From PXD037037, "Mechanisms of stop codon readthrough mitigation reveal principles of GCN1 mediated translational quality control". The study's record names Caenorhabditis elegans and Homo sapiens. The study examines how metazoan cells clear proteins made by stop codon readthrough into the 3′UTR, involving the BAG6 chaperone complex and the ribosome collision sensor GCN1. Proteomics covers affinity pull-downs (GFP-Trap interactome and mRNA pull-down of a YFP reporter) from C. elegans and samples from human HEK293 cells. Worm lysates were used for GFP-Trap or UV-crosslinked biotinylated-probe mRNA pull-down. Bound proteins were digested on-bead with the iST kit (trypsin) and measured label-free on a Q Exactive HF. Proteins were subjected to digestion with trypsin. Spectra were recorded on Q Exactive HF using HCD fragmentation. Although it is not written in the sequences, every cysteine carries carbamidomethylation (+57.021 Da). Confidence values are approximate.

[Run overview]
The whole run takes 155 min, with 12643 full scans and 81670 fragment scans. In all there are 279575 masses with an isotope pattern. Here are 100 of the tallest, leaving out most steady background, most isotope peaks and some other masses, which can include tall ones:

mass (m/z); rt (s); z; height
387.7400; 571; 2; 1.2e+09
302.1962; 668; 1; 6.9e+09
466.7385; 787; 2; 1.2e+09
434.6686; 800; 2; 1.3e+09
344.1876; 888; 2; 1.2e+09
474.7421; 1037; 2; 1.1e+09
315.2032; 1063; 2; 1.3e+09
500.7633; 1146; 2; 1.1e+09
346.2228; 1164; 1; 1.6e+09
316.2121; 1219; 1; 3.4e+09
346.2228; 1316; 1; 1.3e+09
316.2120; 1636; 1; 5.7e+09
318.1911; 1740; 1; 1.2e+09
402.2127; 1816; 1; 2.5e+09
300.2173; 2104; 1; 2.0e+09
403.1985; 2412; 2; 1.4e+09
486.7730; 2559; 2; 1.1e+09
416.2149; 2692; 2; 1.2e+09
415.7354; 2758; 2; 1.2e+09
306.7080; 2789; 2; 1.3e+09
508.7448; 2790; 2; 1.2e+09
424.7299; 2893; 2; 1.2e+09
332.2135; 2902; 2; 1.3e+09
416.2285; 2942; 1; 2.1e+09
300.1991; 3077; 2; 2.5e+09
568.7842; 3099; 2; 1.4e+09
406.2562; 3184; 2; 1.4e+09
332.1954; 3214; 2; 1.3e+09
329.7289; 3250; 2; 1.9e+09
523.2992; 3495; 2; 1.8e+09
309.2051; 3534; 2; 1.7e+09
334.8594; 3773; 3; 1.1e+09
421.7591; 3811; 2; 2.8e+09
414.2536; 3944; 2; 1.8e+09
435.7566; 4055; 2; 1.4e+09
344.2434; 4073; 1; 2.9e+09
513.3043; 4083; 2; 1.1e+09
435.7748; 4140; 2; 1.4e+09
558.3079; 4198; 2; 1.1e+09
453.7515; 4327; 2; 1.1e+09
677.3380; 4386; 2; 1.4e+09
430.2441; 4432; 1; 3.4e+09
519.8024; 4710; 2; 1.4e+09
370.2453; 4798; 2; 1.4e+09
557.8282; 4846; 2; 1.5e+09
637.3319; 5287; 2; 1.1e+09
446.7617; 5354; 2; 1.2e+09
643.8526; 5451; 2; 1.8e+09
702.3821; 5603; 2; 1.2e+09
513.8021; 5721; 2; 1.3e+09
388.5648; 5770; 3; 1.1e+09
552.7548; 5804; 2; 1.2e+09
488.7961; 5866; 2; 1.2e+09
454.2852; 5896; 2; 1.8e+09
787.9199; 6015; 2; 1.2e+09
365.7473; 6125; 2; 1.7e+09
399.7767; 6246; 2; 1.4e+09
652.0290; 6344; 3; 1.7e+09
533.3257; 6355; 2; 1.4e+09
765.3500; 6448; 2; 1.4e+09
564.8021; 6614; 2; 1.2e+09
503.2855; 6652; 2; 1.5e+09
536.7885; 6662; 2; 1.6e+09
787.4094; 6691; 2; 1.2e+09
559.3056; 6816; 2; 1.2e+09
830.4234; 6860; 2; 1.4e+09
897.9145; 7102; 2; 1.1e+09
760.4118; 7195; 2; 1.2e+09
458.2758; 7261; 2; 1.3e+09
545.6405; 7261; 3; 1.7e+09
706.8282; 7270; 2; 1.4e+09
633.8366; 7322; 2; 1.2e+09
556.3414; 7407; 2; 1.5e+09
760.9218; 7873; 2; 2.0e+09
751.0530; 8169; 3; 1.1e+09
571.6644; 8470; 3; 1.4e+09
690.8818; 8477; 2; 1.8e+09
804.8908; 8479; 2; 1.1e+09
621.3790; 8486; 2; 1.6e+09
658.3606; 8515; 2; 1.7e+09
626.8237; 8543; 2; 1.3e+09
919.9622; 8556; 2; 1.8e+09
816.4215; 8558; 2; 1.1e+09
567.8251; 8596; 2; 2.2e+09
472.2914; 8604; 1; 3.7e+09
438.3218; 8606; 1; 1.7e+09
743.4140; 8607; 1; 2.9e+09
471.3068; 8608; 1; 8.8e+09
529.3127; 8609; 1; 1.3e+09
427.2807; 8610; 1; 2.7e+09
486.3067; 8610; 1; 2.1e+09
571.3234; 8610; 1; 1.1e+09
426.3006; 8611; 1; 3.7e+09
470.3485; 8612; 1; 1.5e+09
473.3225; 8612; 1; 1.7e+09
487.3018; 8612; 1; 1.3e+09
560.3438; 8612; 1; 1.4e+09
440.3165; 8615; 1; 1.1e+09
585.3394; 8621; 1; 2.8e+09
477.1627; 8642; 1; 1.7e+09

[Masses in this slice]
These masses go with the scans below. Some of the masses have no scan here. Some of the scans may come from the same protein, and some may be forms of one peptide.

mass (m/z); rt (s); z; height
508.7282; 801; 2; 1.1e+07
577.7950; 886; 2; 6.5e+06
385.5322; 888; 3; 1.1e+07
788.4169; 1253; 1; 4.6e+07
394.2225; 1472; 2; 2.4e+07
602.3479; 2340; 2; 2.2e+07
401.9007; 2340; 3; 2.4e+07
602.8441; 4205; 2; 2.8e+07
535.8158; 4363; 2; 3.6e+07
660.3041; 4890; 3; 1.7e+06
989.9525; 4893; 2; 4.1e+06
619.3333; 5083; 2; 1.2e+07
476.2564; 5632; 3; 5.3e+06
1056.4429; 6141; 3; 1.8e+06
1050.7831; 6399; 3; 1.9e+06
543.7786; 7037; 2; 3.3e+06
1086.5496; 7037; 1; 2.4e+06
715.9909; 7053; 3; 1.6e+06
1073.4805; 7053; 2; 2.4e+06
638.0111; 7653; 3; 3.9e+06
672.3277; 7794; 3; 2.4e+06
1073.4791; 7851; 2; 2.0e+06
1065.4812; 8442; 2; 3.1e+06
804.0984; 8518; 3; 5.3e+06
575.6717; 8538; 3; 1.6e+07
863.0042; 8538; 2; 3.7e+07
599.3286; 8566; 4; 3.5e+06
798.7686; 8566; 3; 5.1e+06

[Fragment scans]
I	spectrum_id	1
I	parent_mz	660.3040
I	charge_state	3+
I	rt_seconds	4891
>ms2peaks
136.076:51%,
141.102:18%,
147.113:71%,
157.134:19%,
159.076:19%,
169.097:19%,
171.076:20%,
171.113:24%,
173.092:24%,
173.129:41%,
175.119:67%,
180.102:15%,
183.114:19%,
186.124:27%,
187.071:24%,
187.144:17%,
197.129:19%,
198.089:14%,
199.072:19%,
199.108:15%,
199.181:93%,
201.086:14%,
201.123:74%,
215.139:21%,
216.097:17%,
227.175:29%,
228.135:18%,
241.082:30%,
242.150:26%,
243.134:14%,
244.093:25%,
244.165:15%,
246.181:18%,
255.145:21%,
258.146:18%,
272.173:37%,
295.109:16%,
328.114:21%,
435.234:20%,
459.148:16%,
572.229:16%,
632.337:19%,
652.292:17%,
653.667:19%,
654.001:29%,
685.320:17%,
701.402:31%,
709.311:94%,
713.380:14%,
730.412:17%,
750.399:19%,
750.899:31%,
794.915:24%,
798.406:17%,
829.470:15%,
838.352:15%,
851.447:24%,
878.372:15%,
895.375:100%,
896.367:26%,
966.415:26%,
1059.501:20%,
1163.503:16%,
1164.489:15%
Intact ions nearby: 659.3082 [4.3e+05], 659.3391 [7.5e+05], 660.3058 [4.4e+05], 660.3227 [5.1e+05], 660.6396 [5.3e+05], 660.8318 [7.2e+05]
Peptide candidates:
* LIDDNNLNTAGEGGCYPR | 0.99
Protein: ATP-dependent RNA helicase glh-1 (glh-1, P34689)
Peak assignments: 895.375: y8, 709.311: y6, 199.181: a2, 175.119: y1, 136.076: immonium Y, 272.173: y2, 227.175: b2, 966.415: y9, 244.093: internal GEG, 255.145: y2-NH3, 435.234: y3, 798.406: b7, 685.320: b6, 652.292: y5, 459.148: internal DDNN, 1163.503: y11-H2O, 1164.489: y11-NH3, 838.352: y7

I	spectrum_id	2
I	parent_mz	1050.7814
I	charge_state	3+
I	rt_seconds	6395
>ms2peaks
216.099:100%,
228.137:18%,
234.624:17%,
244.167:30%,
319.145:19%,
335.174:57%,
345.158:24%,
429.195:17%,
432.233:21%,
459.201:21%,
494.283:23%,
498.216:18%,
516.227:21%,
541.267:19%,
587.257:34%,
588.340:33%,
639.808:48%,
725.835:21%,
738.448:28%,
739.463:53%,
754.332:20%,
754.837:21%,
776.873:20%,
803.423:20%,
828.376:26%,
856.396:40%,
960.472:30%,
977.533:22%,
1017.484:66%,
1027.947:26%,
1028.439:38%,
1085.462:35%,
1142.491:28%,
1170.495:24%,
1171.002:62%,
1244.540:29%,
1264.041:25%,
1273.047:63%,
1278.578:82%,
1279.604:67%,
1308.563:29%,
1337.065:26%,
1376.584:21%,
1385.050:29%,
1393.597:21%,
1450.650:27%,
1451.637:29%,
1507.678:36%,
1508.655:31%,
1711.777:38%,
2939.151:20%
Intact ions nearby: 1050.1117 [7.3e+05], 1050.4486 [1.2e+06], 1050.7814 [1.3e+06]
Peptide candidates:
* TGGFGGGAGFGNN(deam)GGNDGFGGDGGFGGGEERGPMK via the M+1 peak | 0.80
* TGGFGGGAGFGNNGGN(deam)DGFGGDGGFGGGEERGPMK via the M+1 peak | 0.10
Protein: ATP-dependent RNA helicase glh-1 (glh-1, P34689)
Peak assignments (best match): 216.099: b3, 1278.578: y13, 1017.484: y10, 1273.047: y27 2+, 1171.002: y25 2+, 639.808: y13 2+, 856.396: y18 2+, 1711.777: y18, 1507.678: y16, 1085.462: y23 2+, 587.257: b8-H2O, 588.340: y5, 960.472: y9, 1244.540: y26 2+, 1308.563: y28 2+, 1142.491: y24 2+, 1450.650: y15, 1027.947: y22 2+, 1337.065: y29 2+, 1264.041: y27-H2O 2+, 345.158: b4-H2O, 1393.597: y14, 725.835: y15 2+, 516.227: b7-H2O, 754.837: y16 2+ 13C, 432.233: y4, 459.201: b6-H2O, 1376.584: y14-NH3, 754.332: y16 2+, 319.145: internal FGN

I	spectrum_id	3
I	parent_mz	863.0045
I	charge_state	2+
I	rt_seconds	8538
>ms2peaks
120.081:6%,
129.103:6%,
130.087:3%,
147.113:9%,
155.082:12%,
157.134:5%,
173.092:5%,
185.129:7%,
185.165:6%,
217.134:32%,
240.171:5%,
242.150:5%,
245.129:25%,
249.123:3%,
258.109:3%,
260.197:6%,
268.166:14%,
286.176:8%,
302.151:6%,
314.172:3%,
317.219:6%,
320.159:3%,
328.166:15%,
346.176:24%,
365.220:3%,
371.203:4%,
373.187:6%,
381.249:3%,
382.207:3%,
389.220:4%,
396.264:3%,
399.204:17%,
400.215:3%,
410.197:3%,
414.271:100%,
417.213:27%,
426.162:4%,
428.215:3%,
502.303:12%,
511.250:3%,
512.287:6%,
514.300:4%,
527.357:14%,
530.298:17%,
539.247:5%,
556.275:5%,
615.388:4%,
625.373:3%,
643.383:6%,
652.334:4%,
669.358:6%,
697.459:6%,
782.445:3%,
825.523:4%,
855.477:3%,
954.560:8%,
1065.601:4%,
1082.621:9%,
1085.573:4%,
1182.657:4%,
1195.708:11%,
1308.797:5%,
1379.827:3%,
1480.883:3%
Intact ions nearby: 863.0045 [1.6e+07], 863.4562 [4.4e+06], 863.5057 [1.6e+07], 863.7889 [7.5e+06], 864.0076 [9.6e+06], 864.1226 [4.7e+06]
Peptide candidates:
* PFTALLQEQGIIPGIK | 0.99
Protein: Fructose-bisphosphate aldolase 1 (aldo-1, P54216)
Peak assignments: 414.271: y4, 217.134: a2, 417.213: b4, 245.129: b2, 346.176: b3, 399.204: b4-H2O, 530.298: b5, 328.166: b3-H2O, 268.166: internal IPG, 527.357: y5, 155.082: internal PG, 502.303: a5, 1195.708: y11, 1082.621: y10, 147.113: y1, 286.176: internal TAL, 954.560: y9, 185.129: internal AL, 643.383: b6, 260.197: y2, 317.219: y3, 120.081: immonium F, 302.151: internal FTA-H2O, 697.459: y7, 512.287: b5-H2O, 129.103: y1-H2O, 157.134: internal AL-CO, 242.150: internal LQ, 173.092: internal TA, 1308.797: y12, 615.388: a6, 1065.601: y10-NH3, 825.523: y8, 1085.573: b10, 389.220: a4, 1480.883: y14, 130.087: y1-NH3, 249.123: internal FT, 396.264: y4-H2O, 1379.827: y13, 258.109: internal QE, 428.215: internal EQGI, 381.249: internal GIIP, 320.159: internal FTA, 625.373: b6-H2O

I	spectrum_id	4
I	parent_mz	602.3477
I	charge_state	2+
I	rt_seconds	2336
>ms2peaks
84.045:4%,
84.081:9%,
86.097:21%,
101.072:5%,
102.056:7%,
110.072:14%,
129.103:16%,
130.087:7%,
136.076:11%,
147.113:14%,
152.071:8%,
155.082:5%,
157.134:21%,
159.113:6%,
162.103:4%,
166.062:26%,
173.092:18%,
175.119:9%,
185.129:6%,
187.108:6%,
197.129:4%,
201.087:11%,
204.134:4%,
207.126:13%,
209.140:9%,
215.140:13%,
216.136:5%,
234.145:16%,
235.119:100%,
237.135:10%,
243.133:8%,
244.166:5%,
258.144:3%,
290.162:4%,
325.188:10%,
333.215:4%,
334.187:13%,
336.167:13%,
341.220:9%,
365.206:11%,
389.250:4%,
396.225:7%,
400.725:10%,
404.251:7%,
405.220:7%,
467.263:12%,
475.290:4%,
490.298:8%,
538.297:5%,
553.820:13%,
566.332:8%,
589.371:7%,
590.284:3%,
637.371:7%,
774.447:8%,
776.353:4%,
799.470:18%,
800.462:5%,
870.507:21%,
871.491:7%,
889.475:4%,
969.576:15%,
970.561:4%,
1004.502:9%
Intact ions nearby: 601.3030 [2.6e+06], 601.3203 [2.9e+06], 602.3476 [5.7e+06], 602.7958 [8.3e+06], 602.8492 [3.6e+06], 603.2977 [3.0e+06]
Peptide candidates:
* PHVAPVQAAVSK | 0.99
Protein: Disease resistance R13L4/SHOC-2-like LRR domain-containing protein (CELE_F56A8.3, Q95ZS5)
Peak assignments: 235.119: b2, 870.507: y9, 799.470: y8, 234.145: y2, 129.103: y1-H2O, 969.576: y10, 110.072: immonium H, 147.113: y1, 334.187: b3, 553.820: y11 2+, 207.126: a2, 467.263: internal PVQAA, 365.206: b7 2+, 237.135: internal HV, 325.188: internal PVQ, 400.725: b8 2+, 209.140: internal HV-CO, 84.081: immonium K-NH3, 566.332: internal PVQAAV, 396.225: internal APVQ, 130.087: y1-NH3, 405.220: b4, 404.251: y4, 187.108: internal VS, 159.113: internal VS-CO, 101.072: immonium Q, 216.136: y2-H2O, 197.129: internal PV, 475.290: y5, 333.215: y3, 84.045: immonium Q-NH3, 258.144: internal AVS

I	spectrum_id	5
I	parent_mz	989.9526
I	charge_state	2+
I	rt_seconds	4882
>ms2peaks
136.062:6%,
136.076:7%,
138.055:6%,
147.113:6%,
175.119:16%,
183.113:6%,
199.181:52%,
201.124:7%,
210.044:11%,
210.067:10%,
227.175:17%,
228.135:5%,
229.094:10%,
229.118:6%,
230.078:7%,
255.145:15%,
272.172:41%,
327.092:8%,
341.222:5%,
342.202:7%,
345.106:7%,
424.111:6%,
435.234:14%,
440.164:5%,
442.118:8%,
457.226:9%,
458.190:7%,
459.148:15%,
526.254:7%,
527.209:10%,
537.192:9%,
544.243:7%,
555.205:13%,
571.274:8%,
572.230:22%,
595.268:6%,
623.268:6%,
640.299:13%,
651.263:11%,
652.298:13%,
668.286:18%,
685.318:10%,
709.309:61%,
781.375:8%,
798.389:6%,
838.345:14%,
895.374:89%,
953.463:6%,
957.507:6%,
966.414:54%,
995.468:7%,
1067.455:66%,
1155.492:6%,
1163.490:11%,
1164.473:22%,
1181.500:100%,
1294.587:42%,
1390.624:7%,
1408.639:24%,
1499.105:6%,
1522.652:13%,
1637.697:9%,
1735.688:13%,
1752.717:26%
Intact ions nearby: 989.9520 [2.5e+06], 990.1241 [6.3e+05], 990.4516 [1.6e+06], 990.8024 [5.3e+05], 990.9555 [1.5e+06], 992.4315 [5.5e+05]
Same neutral mass as scan 1, in a different charge state and at about the same time. The peaks in common include that scan's y1, y2, y3, y5, y6, y7, y8 and y9.
Peptide candidates:
* LIDDNNLNTAGEGGCYPR | 0.99
Protein: ATP-dependent RNA helicase glh-1 (glh-1, P34689)
Peak assignments: 1181.500: y11, 895.374: y8, 1067.455: y10, 709.309: y6, 966.414: y9, 199.181: a2, 1294.587: y12, 272.172: y2, 1752.717: y16, 1408.639: y13, 1164.473: y11-NH3, 668.286: b6-NH3, 227.175: b2, 175.119: y1, 459.148: internal DDNN, 255.145: y2-NH3, 435.234: y3, 838.345: y7, 652.298: y5, 1522.652: y14, 1735.688: y16-NH3, 1163.490: y11-H2O, 685.318: b6, 229.094: internal NN, 1637.697: y15, 457.226: b4, 781.375: b7-NH3, 571.274: b5, 342.202: b3, 201.124: internal ID-CO, 458.190: internal IDDN, 136.076: immonium Y, 345.106: internal DDN, 1390.624: y13-H2O, 995.468: b9-H2O, 230.078: internal DN, 798.389: b7, 229.118: internal ID, 595.268: y4, 228.135: internal NL

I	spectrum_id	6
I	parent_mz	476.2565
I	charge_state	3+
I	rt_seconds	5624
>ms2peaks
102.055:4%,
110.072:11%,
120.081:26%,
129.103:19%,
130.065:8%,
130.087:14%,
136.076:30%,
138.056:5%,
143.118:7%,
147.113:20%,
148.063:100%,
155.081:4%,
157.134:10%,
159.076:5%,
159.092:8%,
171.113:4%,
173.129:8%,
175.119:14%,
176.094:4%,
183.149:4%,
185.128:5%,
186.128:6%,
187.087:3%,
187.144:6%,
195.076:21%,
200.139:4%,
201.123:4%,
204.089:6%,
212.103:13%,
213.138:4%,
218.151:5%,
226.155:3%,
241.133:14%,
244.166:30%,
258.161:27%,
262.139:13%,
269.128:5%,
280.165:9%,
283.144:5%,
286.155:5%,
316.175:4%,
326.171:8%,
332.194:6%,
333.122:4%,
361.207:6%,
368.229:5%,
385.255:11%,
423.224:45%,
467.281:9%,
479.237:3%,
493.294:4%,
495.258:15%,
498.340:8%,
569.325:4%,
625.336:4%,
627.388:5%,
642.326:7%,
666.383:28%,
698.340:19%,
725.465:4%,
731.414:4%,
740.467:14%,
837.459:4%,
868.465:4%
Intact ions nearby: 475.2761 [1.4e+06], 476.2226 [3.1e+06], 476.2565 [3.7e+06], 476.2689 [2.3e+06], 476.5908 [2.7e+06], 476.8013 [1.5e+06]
Peptide candidates:
* IAM(ox)NIHAWIVDK | 0.90
Protein: Disease resistance R13L4/SHOC-2-like LRR domain-containing protein (CELE_F56A8.3, Q95ZS5)
Peak assignments: 147.113: y1, 129.103: y1-H2O, 130.087: y1-NH3, 262.139: y2, 110.072: immonium H, 157.134: a2, 159.092: immonium W, 361.207: y3, 185.128: b2, 731.414: y6, 868.465: y7

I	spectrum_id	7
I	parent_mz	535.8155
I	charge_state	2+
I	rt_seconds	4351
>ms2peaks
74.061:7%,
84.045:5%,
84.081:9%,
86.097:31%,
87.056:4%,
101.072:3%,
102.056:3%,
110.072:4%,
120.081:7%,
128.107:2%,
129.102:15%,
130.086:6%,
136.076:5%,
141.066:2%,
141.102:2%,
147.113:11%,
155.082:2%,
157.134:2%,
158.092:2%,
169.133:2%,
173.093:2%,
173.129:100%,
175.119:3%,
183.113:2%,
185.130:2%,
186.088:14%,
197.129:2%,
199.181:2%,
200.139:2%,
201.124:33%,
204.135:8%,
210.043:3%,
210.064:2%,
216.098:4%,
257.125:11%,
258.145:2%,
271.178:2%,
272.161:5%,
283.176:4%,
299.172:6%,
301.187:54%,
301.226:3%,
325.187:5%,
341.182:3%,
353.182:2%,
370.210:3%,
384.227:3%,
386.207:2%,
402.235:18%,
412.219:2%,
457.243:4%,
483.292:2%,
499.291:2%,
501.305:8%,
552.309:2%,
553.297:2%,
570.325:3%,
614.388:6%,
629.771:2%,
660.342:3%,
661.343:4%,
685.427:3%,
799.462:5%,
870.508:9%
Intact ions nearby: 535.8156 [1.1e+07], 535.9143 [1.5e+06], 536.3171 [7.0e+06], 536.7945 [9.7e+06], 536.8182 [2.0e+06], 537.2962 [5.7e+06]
Peptide candidates:
* SIANAIVTPGK | 0.99
Protein: Fructose-bisphosphate aldolase 1 (aldo-1, P54216)
Peak assignments: 173.129: a2, 301.187: y3, 201.124: b2, 86.097: immonium L/I, 402.235: y4, 129.102: y1-H2O, 186.088: internal AN, 257.125: internal ANA, 147.113: y1, 84.081: immonium K-NH3, 870.508: y9, 501.305: y5, 204.135: y2, 74.061: immonium T, 130.086: y1-NH3, 614.388: y6, 299.172: internal IAN, 799.462: y8, 272.161: b3, 457.243: b5, 283.176: y3-H2O, 87.056: immonium N, 384.227: y4-H2O, 370.210: internal IANA, 685.427: y7, 570.325: b6, 183.113: b2-H2O, 185.130: internal IA, 386.207: b4, 158.092: internal AN-CO, 553.297: b6-NH3, 157.134: internal IA-CO, 155.082: internal PG, 483.292: y5-H2O, 552.309: b6-H2O

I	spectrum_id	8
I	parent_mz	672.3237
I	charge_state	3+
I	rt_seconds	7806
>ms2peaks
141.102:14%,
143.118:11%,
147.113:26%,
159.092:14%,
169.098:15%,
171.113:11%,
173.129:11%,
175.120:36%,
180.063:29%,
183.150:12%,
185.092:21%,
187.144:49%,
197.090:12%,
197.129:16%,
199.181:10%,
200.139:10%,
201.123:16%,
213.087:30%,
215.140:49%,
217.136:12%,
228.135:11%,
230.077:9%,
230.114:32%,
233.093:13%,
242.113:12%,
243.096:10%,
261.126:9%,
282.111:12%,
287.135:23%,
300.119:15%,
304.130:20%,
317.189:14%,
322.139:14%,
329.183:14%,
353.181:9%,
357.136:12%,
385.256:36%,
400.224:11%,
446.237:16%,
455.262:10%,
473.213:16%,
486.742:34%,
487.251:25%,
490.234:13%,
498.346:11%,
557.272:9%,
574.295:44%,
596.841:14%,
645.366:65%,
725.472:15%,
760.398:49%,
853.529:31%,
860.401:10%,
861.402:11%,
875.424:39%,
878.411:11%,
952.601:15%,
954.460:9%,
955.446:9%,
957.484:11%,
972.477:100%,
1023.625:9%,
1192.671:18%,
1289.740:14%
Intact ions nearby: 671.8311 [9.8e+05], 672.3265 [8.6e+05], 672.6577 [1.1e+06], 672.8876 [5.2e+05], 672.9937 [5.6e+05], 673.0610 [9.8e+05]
Peptide candidates:
* QTLM(ox)FSATFPDSVQEAAR | 0.99
Protein: ATP-dependent RNA helicase glh-1 (glh-1, P34689) (or a close relative)
Peak assignments: 972.477: y9, 760.398: y7, 574.295: y5, 875.424: y8, 175.120: y1, 486.742: y9 2+, 230.114: b2, 213.087: b2-NH3, 446.237: y4, 300.119: internal PDS, 490.234: b4, 282.111: internal PDS-H2O, 878.411: b8-H2O, 557.272: y5-NH3, 955.446: y9-NH3, 954.460: y9-H2O

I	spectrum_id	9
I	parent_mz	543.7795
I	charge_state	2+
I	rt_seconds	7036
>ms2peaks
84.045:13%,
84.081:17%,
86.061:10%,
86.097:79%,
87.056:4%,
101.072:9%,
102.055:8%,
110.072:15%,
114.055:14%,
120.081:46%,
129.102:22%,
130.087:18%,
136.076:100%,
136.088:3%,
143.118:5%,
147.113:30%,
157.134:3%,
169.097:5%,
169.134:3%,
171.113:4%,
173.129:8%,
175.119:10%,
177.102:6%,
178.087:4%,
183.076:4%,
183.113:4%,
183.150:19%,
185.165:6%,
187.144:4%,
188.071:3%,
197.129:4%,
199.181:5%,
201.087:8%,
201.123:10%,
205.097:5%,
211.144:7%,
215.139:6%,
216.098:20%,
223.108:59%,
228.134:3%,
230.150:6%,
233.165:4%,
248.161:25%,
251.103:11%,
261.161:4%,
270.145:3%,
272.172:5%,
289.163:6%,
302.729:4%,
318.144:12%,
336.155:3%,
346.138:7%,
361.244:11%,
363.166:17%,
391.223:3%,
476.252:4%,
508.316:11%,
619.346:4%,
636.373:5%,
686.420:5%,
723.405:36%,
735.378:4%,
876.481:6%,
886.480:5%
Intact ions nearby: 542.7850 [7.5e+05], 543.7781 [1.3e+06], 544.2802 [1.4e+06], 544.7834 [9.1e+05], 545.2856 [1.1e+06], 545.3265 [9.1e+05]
Peptide candidates:
* (ac)-ASYSQFLTK | 0.99
Protein: Fructose-bisphosphate aldolase 1 (aldo-1, P54216)
Peak assignments: 136.076: immonium Y, 86.097: immonium L/I, 223.108: internal SY-CO, 120.081: immonium F, 723.405: y6, 147.113: y1, 248.161: y2, 129.102: y1-H2O, 216.098: internal SQ, 130.087: y1-NH3, 84.081: immonium K-NH3, 363.166: internal SQF, 114.055: b1, 84.045: immonium Q-NH3, 508.316: y4, 251.103: internal SY, 361.244: y3, 86.061: a1, 101.072: immonium Q, 201.087: b2, 346.138: b3-H2O, 215.139: internal LT, 230.150: y2-H2O, 636.373: y5, 233.165: internal FL-CO, 261.161: internal FL, 619.346: y5-NH3, 476.252: internal SQFL, 197.129: internal LT-H2O, 183.076: b2-H2O, 187.144: internal LT-CO, 336.155: a3

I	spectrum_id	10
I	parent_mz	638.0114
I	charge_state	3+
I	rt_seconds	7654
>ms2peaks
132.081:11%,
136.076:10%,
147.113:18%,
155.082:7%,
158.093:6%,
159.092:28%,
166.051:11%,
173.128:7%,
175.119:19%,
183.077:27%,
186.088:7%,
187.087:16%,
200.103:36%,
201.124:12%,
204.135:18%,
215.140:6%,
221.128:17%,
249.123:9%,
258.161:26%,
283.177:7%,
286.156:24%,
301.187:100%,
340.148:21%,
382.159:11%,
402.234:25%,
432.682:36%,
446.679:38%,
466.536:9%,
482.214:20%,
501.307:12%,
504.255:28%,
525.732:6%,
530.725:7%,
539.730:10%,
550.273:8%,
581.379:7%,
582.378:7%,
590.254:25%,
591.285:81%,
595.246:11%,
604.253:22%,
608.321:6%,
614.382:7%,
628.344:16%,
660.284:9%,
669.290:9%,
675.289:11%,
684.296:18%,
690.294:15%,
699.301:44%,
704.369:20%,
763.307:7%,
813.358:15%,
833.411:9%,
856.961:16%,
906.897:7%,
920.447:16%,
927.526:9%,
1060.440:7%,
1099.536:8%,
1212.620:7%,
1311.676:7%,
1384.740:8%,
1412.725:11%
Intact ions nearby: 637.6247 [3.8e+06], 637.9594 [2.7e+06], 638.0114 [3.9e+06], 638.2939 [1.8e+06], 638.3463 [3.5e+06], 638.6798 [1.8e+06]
Relative to scan 7, this peptide measures about 841.40 Da heavier. The peaks in common include that scan's y1, y2, y3, y4, y5 and y6.
Peptide candidates:
* AQEDELRSIANAIVTPGK | 0.90
Protein: Fructose-bisphosphate aldolase 1 (aldo-1, P54216)
Peak assignments: 301.187: y3, 200.103: b2, 183.077: b2-NH3, 402.234: y4, 147.113: y1, 204.135: y2, 856.961: y16 2+, 501.307: y5, 614.382: y6, 283.177: y3-H2O

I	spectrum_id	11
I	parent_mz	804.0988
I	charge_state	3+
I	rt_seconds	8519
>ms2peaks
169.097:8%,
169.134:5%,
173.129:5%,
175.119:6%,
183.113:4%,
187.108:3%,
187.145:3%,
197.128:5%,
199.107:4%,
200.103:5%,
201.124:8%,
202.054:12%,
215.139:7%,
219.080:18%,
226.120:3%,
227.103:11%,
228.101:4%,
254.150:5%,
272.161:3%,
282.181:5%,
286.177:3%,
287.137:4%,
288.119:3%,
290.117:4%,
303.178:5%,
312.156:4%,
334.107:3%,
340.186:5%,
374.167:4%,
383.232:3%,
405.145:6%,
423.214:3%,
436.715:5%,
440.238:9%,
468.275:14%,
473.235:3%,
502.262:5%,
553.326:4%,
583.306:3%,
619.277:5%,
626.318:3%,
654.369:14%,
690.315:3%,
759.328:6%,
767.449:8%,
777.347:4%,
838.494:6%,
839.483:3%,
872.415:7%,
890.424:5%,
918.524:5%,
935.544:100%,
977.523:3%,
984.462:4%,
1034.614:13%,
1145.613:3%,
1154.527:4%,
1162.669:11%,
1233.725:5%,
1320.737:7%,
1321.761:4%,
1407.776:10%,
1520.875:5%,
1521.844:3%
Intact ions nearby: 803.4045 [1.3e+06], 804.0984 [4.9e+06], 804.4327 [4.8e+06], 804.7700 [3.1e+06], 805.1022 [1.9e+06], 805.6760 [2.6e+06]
Peptide candidates:
* AM(ox)ADTLASILSSAQVPAITIHGAR | 0.99
Protein: ATP-dependent RNA helicase glh-1 (glh-1, P34689) (or a close relative)
Peak assignments: 935.544: y9, 219.080: b2, 654.369: y6, 468.275: y9 2+, 1034.614: y10, 1162.669: y11, 1407.776: y14, 440.238: y4, 201.124: internal SI, 169.097: internal PA, 767.449: y7, 1320.737: y13, 215.139: internal TL, 872.415: b9-H2O, 759.328: b8-H2O, 838.494: y8, 405.145: b4, 175.119: y1, 197.128: internal VP, 918.524: y9-NH3, 890.424: b9, 303.178: y3, 173.129: internal SI-CO, 200.103: internal AQ, 254.150: internal LAS-H2O, 619.277: b6, 282.181: internal PAI, 169.134: internal VP-CO, 290.117: b3, 374.167: internal SSAQ, 777.347: b8, 553.326: y5, 287.137: internal SAQ, 183.113: internal SI-H2O, 288.119: internal ADT, 272.161: internal LAS, 334.107: internal M(ox)AD, 226.120: b3-CH4SO, 690.315: b7, 383.232: internal PAIT, 626.318: b7-CH4SO, 423.214: y4-NH3, 187.145: internal TL-CO, 286.177: internal TLA

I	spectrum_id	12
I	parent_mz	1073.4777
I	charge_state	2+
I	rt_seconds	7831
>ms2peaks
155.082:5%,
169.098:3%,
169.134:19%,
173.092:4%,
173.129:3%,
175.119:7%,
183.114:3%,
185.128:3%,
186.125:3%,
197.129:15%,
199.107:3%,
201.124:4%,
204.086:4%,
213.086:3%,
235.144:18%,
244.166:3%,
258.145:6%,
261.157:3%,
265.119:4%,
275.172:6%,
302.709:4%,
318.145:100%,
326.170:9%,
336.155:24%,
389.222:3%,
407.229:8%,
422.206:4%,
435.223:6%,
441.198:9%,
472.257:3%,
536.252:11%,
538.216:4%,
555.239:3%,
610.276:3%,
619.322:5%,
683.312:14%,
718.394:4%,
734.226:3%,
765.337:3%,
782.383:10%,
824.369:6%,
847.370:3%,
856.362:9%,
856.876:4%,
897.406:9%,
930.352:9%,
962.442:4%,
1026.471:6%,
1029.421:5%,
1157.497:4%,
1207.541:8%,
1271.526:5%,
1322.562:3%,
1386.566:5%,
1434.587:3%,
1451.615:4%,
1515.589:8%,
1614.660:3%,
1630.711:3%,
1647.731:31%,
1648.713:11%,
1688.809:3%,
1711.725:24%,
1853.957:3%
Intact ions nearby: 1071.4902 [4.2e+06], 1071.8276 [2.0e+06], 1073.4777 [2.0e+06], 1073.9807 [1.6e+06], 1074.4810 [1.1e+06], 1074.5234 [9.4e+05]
Peptide candidates:
* ATYVPVEDNMEDVFNM(ox)QK | 0.99
Protein: ATP-dependent RNA helicase glh-1 (glh-1, P34689)
Peak assignments: 318.145: b3-H2O, 1647.731: y14-CH4SO, 1711.725: y14, 336.155: b3, 169.134: internal VP-CO, 197.129: internal VP, 683.312: y5, 536.252: y4, 782.383: y6, 441.198: internal PVED, 326.170: internal PVE, 856.362: y14 2+, 897.406: y7, 407.229: a4, 1207.541: y10-CH4SO, 1515.589: y12, 824.369: y14-CH4SO 2+, 435.223: b4, 258.145: y2-NH3, 275.172: y2, 1026.471: y8, 1271.526: y10, 619.322: y5-CH4SO, 1386.566: y11, 155.082: b2-H2O, 422.206: y3, 1451.615: y12-CH4SO, 265.119: internal TY, 1157.497: y9, 173.092: b2, 1322.562: y11-CH4SO, 1614.660: y13, 555.239: internal PVEDN, 847.370: y14-H2O 2+

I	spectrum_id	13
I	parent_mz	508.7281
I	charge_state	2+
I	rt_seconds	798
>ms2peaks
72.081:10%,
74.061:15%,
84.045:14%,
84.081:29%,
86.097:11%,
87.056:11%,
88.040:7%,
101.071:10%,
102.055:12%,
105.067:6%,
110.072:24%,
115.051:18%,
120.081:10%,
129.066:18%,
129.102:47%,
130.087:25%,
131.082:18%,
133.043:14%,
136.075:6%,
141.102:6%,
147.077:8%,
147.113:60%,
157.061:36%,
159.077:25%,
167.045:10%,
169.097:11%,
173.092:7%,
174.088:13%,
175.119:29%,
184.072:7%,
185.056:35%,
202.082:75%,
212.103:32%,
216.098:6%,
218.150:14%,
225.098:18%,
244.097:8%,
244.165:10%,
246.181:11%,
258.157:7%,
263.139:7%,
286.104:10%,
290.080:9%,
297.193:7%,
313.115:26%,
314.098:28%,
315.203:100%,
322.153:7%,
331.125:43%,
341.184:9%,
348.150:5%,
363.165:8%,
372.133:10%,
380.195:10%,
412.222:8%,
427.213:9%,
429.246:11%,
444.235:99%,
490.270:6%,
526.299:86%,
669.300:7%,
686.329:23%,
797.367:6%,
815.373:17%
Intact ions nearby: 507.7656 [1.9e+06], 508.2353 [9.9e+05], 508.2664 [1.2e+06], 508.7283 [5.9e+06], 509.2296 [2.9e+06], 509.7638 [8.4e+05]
Peptide candidates:
* SNECPNPAK | 0.99
Protein: ATP-dependent RNA helicase glh-1 (glh-1, P34689) (or a close relative)
Peak assignments: 315.203: y3, 526.299: y5, 202.082: b2, 147.113: y1, 129.102: y1-H2O, 331.125: b3, 185.056: b2-NH3, 212.103: internal PN, 84.081: immonium K-NH3, 314.098: b3-NH3, 313.115: b3-H2O, 130.087: y1-NH3, 686.329: y6, 815.373: y7, 218.150: y2, 84.045: immonium E-H2O, 133.043: immonium C(cam), 174.088: a2, 102.055: immonium E, 87.056: immonium N, 169.097: internal PA, 429.246: y4, 380.195: internal PNPA, 372.133: internal CPN, 290.080: internal EC, 412.222: y4-NH3, 669.300: y6-NH3, 184.072: b2-H2O, 297.193: y3-H2O, 797.367: y7-H2O, 141.102: internal PA-CO

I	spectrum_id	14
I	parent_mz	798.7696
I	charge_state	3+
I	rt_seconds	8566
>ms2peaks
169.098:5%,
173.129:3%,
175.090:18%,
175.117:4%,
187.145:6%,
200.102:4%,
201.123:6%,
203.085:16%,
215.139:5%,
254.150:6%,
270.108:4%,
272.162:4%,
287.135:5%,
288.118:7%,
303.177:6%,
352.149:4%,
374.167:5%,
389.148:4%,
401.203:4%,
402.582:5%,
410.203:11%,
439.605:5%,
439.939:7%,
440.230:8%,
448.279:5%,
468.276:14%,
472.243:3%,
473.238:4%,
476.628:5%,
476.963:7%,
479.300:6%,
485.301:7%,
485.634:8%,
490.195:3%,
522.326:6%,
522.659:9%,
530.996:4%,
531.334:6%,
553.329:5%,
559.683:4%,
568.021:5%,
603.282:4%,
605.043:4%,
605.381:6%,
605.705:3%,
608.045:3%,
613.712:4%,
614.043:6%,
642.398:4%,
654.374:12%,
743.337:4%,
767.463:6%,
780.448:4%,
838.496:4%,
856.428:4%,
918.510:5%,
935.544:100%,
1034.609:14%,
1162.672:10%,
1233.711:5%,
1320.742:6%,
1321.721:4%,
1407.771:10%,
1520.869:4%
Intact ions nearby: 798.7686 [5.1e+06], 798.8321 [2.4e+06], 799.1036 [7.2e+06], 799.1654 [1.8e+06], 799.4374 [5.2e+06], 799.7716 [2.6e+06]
Compared with scan 11, the neutral mass is about 15.99 Da lighter. Recurring here: scan 11's y7, y8, y9, y9 2+, y10, y11, y13 and y14. Moved by the same mass: that scan's b4 to 389.148, b6 to 603.282.
Peptide candidates:
* AMADTLASILSSAQVPAITIHGAR | 0.99
Protein: ATP-dependent RNA helicase glh-1 (glh-1, P34689) (or a close relative)
Peak assignments: 935.544: y9, 175.090: a2, 203.085: b2, 1034.609: y10, 468.276: y9 2+, 654.374: y6, 1162.672: y11, 1407.771: y14, 440.230: y4, 288.118: internal ADT, 303.177: y3, 1320.742: y13, 254.150: internal LAS-H2O, 767.463: y7, 201.123: internal SI, 187.145: internal TL-CO, 215.139: internal TL, 1233.711: y12, 374.167: internal SSAQ, 169.098: internal PA, 918.510: y9-NH3, 287.135: internal SAQ, 553.329: y5, 270.108: internal ADT-H2O, 175.117: y1, 838.496: y8, 389.148: b4, 200.102: internal AQ, 1520.869: y15, 743.337: b8-H2O, 856.428: b9-H2O, 603.282: b6, 401.203: internal ADTL, 272.162: internal LAS, 490.195: b5, 173.129: internal SI-CO

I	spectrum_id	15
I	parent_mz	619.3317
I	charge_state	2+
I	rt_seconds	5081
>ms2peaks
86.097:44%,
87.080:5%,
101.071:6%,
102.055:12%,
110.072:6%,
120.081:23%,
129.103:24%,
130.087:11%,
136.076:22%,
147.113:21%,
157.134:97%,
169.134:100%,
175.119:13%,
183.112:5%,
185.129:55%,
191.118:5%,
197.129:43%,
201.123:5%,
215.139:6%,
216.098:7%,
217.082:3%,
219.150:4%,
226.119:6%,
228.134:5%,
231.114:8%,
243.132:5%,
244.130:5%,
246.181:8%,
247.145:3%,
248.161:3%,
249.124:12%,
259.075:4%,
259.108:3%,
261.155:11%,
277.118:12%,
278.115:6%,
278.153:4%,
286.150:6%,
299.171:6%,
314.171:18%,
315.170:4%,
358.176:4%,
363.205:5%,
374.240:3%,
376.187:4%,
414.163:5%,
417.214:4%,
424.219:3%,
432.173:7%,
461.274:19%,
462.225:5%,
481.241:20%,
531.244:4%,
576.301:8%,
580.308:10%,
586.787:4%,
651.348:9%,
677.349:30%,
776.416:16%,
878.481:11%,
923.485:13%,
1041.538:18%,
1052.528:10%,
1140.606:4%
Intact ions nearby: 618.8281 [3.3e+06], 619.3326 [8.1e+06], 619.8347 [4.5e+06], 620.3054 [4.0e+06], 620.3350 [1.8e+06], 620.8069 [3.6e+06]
Peptide candidates:
* PVYGGLAVGYNK | 0.99
Protein: ATP-dependent RNA helicase glh-1 (glh-1, P34689) (or a close relative)
Peak assignments: 169.134: a2, 86.097: immonium L/I, 197.129: b2, 129.103: y1-H2O, 136.076: immonium Y, 147.113: y1, 481.241: y4, 1041.538: y10, 878.481: y9, 261.155: y2, 130.087: y1-NH3, 580.308: y5, 651.348: y6, 278.115: internal YGG, 299.171: internal GGLA, 228.134: internal GGL, 244.130: y2-NH3, 1140.606: y11, 417.214: b4, 424.219: y3
Probable co-eluting peptide: AIEFVTDSQVK [z=2] - 185.129: b2, 246.181: y2, 314.171: b3, 374.240: y3, 461.274: y4, 576.301: y5, 677.349: y6, 776.416: y7, 923.485: y8, 1052.528: y9

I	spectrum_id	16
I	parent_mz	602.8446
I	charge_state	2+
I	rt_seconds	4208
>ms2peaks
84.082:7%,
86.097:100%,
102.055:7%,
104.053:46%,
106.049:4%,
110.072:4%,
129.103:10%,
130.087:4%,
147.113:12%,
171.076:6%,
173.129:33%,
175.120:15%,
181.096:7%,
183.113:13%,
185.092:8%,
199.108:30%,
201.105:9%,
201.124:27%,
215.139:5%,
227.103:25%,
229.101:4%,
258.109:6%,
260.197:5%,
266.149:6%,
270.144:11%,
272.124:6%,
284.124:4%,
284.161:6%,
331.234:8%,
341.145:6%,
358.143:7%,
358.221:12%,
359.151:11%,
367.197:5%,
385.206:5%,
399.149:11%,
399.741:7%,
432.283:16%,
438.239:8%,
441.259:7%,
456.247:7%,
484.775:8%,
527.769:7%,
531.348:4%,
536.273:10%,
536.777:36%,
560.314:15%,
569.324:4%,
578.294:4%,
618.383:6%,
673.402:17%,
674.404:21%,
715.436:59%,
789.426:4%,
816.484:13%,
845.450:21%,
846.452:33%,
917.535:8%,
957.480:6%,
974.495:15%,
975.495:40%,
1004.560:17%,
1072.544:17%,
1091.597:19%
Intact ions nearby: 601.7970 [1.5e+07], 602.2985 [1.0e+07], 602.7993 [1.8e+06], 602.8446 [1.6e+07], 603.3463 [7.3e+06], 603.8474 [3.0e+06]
Peptide candidates:
* ISSTTPSVTALK | 0.99
Protein: Fructose-bisphosphate aldolase 1 (aldo-1, P54216)
Peak assignments: 86.097: immonium L/I, 715.436: y7, 173.129: a2, 199.108: internal TP, 201.124: b2, 1091.597: y11, 1004.560: y10, 432.283: y4, 183.113: b2-H2O, 816.484: y8, 358.221: y7 2+, 147.113: y1, 270.144: b3-H2O, 129.103: y1-H2O, 917.535: y9, 331.234: y3, 185.092: internal PS, 456.247: internal PSVTA, 181.096: internal TP-H2O, 399.741: y8-H2O 2+, 84.082: immonium K-NH3, 266.149: internal PSV-H2O, 284.161: internal PSV, 618.383: y6, 260.197: y2, 385.206: internal TPSV, 130.087: y1-NH3, 531.348: y5
Probable co-eluting peptide: MPEGDLGNTIR [z=2] - 175.120: y1, 229.101: b2, 358.143: b3, 560.314: y5, 673.402: y6, 845.450: y8, 974.495: y9

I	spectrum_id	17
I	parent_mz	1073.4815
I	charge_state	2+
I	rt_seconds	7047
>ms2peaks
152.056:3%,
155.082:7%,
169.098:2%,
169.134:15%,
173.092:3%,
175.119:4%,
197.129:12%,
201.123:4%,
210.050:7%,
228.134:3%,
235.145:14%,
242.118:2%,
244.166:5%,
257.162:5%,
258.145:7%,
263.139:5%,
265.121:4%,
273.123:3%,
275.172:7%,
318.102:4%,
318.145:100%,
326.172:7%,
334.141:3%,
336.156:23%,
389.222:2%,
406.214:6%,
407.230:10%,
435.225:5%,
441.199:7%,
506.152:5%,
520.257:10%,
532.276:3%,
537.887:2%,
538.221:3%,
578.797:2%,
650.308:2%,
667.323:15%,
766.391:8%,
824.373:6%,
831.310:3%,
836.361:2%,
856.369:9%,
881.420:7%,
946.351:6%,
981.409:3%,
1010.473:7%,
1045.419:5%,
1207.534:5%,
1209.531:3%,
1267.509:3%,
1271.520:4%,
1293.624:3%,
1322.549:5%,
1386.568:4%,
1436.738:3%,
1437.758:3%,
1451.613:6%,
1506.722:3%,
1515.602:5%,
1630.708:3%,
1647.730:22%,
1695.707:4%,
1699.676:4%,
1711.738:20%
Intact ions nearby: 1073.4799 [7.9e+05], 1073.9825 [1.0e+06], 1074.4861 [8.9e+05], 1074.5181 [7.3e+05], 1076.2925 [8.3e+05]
The same precursor as scan 12, but 13 min earlier. A modification may sit on another residue here, which would move the fragments between the two sites. Recurring here: that scan's b2, b3, b4, y2, y11, y12, y14 and y14 2+.
Peptide candidates:
* ATYVPVEDNM(ox)EDVFNMQK | 0.99
Protein: ATP-dependent RNA helicase glh-1 (glh-1, P34689)
Peak assignments: 318.145: b3-H2O, 336.156: b3, 1647.730: y14-CH4SO, 1711.738: y14, 169.134: internal VP-CO, 667.323: y5, 235.145: internal YV-CO, 197.129: internal VP, 520.257: y4, 407.230: a4, 856.369: y14 2+, 766.391: y6, 881.420: y7, 441.199: internal PVED, 326.172: internal PVE, 155.082: b2-H2O, 1010.473: y8, 258.145: y2-NH3, 275.172: y2, 406.214: y3, 1451.613: y12-CH4SO, 824.373: y14-CH4SO 2+, 1515.602: y12, 435.225: b4, 506.152: internal EDNM(ox), 263.139: internal YV, 257.162: y2-H2O, 265.121: internal TY, 1386.568: y11, 173.092: b2, 532.276: b5

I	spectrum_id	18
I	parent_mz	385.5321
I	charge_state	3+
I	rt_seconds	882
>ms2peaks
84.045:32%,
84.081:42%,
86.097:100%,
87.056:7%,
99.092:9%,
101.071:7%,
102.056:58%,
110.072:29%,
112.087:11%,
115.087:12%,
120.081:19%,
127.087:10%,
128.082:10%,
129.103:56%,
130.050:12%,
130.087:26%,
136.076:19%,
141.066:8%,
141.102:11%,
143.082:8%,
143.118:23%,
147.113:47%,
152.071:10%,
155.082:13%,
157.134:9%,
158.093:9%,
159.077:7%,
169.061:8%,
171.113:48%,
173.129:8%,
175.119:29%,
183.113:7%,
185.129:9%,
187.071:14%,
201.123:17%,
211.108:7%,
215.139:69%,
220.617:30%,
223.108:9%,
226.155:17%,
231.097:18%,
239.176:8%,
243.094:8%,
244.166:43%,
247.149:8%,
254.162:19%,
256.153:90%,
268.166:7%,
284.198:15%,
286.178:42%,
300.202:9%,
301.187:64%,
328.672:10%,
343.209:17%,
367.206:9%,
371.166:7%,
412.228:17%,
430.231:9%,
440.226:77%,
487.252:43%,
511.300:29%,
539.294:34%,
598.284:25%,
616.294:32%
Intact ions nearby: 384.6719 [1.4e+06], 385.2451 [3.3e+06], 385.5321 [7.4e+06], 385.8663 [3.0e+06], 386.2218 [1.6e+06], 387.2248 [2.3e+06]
Peptide candidates:
* PREGVEGEGPK | 0.99
Protein: ATP-dependent RNA helicase glh-1 (glh-1, P34689)
Peak assignments: 440.226: b4, 301.187: y3, 102.056: immonium E, 129.103: y1-H2O, 147.113: y1, 244.166: y2, 487.252: y5, 84.081: immonium K-NH3, 539.294: b5, 616.294: y6, 84.045: immonium E-H2O, 220.617: b4 2+, 511.300: a5, 130.087: y1-NH3, 598.284: y6-H2O, 254.162: b2, 226.155: y2-H2O, 412.228: a4, 112.087: immonium R-NH3, 430.231: y4

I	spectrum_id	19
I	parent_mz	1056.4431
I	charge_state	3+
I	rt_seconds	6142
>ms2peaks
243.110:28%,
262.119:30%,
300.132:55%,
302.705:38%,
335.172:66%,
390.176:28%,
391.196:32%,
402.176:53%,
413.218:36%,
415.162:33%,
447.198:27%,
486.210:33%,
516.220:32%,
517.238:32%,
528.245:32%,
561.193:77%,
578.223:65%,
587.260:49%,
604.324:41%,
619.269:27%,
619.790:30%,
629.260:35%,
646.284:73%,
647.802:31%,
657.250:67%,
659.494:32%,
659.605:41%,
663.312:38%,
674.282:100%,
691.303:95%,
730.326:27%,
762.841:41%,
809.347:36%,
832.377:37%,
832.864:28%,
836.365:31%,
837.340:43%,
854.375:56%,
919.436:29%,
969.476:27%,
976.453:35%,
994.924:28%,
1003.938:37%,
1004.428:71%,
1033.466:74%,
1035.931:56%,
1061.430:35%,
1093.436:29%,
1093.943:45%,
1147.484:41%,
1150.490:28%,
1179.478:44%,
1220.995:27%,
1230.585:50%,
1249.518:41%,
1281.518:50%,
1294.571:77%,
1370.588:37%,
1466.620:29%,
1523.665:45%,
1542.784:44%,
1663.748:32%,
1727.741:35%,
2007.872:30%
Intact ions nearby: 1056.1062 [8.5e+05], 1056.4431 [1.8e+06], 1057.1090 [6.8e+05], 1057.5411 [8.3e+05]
Peptide candidates:
* TGGFGGGAGFGNN(deam)GGNDGFGGDGGFGGGEERGPM(ox)K via the M+2 peak | 0.90
Protein: ATP-dependent RNA helicase glh-1 (glh-1, P34689)
Peak assignments: 1294.571: y13, 1033.466: y10, 1035.931: y22 2+, 402.176: b5-H2O, 1230.585: y13-CH4SO, 587.260: b8-H2O, 1093.943: y23 2+ 13C, 1523.665: y16, 604.324: y5, 1003.938: y22-CH4SO 2+, 809.347: b10, 976.453: y9, 1727.741: y18, 517.238: y10 2+, 1663.748: y18-CH4SO, 516.220: b7-H2O, 391.196: y3, 647.802: y13 2+, 262.119: internal GGF, 1093.436: y23 2+, 1466.620: y15, 919.436: y8, 243.110: internal GGGA, 1150.490: y24 2+, 969.476: y10-CH4SO

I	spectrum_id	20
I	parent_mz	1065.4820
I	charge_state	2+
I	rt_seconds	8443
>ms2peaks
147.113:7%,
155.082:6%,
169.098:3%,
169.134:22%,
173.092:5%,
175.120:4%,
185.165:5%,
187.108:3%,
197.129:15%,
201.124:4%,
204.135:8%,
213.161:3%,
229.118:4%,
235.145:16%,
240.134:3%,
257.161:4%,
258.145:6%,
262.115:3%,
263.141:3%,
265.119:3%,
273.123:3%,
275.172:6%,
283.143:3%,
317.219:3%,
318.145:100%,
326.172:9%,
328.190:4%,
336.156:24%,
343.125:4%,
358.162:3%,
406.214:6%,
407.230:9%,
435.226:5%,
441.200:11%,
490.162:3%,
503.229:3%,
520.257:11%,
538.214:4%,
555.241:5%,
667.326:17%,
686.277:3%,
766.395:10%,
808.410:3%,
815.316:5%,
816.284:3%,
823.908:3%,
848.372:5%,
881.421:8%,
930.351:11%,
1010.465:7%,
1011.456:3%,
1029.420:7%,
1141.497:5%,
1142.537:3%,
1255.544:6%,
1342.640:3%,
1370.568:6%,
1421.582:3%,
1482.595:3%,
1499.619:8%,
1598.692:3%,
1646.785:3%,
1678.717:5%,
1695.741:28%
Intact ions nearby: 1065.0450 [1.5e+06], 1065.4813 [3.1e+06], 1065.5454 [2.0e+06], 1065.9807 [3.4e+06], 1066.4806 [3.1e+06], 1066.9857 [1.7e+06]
Compared with scan 12, the neutral mass is about 15.99 Da lighter. Shared peaks include scan 12's b2, b3, b4 and y2. Moved by the same mass: scan 12's y3 to 406.214, y4 to 520.257, y5 to 667.326, y6 to 766.395, y7 to 881.421.
Peptide candidates:
* ATYVPVEDNMEDVFNMQK | 0.99
Protein: ATP-dependent RNA helicase glh-1 (glh-1, P34689)
Peak assignments: 318.145: b3-H2O, 1695.741: y14, 336.156: b3, 169.134: internal VP-CO, 667.326: y5, 235.145: internal YV-CO, 197.129: internal VP, 520.257: y4, 441.200: internal PVED, 766.395: y6, 407.230: a4, 326.172: internal PVE, 1499.619: y12, 881.421: y7, 147.113: y1, 1010.465: y8, 406.214: y3, 258.145: y2-NH3, 1370.568: y11, 1255.544: y10, 155.082: b2-H2O, 275.172: y2, 848.372: y14 2+, 555.241: internal PVEDN, 1678.717: y14-NH3, 173.092: b2, 435.226: b4, 1141.497: y9, 201.124: internal VE-CO, 229.118: internal VE, 257.161: y2-H2O, 1598.692: y13, 503.229: y4-NH3, 265.119: internal TY, 1482.595: y12-NH3, 490.162: internal EDNM, 263.141: internal YV

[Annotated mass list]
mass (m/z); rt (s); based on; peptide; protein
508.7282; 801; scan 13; SNECPNPAK; glh-1 (or a close relative)
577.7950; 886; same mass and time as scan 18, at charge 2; PREGVEGEGPK; glh-1
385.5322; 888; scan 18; PREGVEGEGPK; glh-1
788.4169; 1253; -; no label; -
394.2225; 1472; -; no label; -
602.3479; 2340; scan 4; PHVAPVQAAVSK; Disease resistance R13L4/SHOC-2-like LRR domain-containing protein (Q95ZS5)
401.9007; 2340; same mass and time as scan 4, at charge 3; PHVAPVQAAVSK; Disease resistance R13L4/SHOC-2-like LRR domain-containing protein (Q95ZS5)
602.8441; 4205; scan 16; ISSTTPSVTALK; aldo-1
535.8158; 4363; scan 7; SIANAIVTPGK; aldo-1
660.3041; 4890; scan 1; LIDDNNLNTAGEGGCYPR; glh-1
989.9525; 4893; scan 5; LIDDNNLNTAGEGGCYPR; glh-1
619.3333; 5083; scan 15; PVYGGLAVGYNK; glh-1 (or a close relative)
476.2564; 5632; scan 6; IAM(ox)NIHAWIVDK; Disease resistance R13L4/SHOC-2-like LRR domain-containing protein (Q95ZS5)
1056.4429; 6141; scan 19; TGGFGGGAGFGNN(deam)GGNDGFGGDGGFGGGEERGPM(ox)K via the M+2 peak; glh-1
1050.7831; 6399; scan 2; TGGFGGGAGFGNN(deam)GGNDGFGGDGGFGGGEERGPMK via the M+1 peak (uncertain); glh-1
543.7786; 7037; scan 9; (ac)-ASYSQFLTK; aldo-1
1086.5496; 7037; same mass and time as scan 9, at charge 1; (ac)-ASYSQFLTK; aldo-1
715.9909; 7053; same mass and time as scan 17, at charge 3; ATYVPVEDNM(ox)EDVFNMQK; glh-1
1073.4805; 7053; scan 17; ATYVPVEDNM(ox)EDVFNMQK; glh-1
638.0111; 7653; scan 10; AQEDELRSIANAIVTPGK; aldo-1
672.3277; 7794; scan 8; QTLM(ox)FSATFPDSVQEAAR; glh-1 (or a close relative)
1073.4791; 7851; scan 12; ATYVPVEDNMEDVFNM(ox)QK; glh-1
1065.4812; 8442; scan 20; ATYVPVEDNMEDVFNMQK; glh-1
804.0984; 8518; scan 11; AM(ox)ADTLASILSSAQVPAITIHGAR; glh-1 (or a close relative)
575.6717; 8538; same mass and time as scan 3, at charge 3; PFTALLQEQGIIPGIK; aldo-1
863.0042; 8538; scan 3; PFTALLQEQGIIPGIK; aldo-1
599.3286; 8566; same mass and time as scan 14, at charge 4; AMADTLASILSSAQVPAITIHGAR; glh-1 (or a close relative)
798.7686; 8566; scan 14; AMADTLASILSSAQVPAITIHGAR; glh-1 (or a close relative)

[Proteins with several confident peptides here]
- Scans 1, 2, 5, 8, 11, 12, 13, 14, 15, 17, 18, 19 and 20: 8 peptides of ATP-dependent RNA helicase glh-1 (glh-1, P34689). These scans cover residues 209-243, 274-311, 403-420, 451-462, 530-547 and 617-640 of its 763 residues. 4 of the peptides could also come from a close relative.
- Scans 3, 7, 9, 10 and 16: 5 peptides of Fructose-bisphosphate aldolase 1 (aldo-1, P54216). These scans cover residues 2-28, 93-108 and 154-165 of its 366 residues.
- Scans 4 and 6: 2 peptides of Disease resistance R13L4/SHOC-2-like LRR domain-containing protein (CELE_F56A8.3, Q95ZS5). These scans cover residues 321-332 and 349-360 of its 444 residues.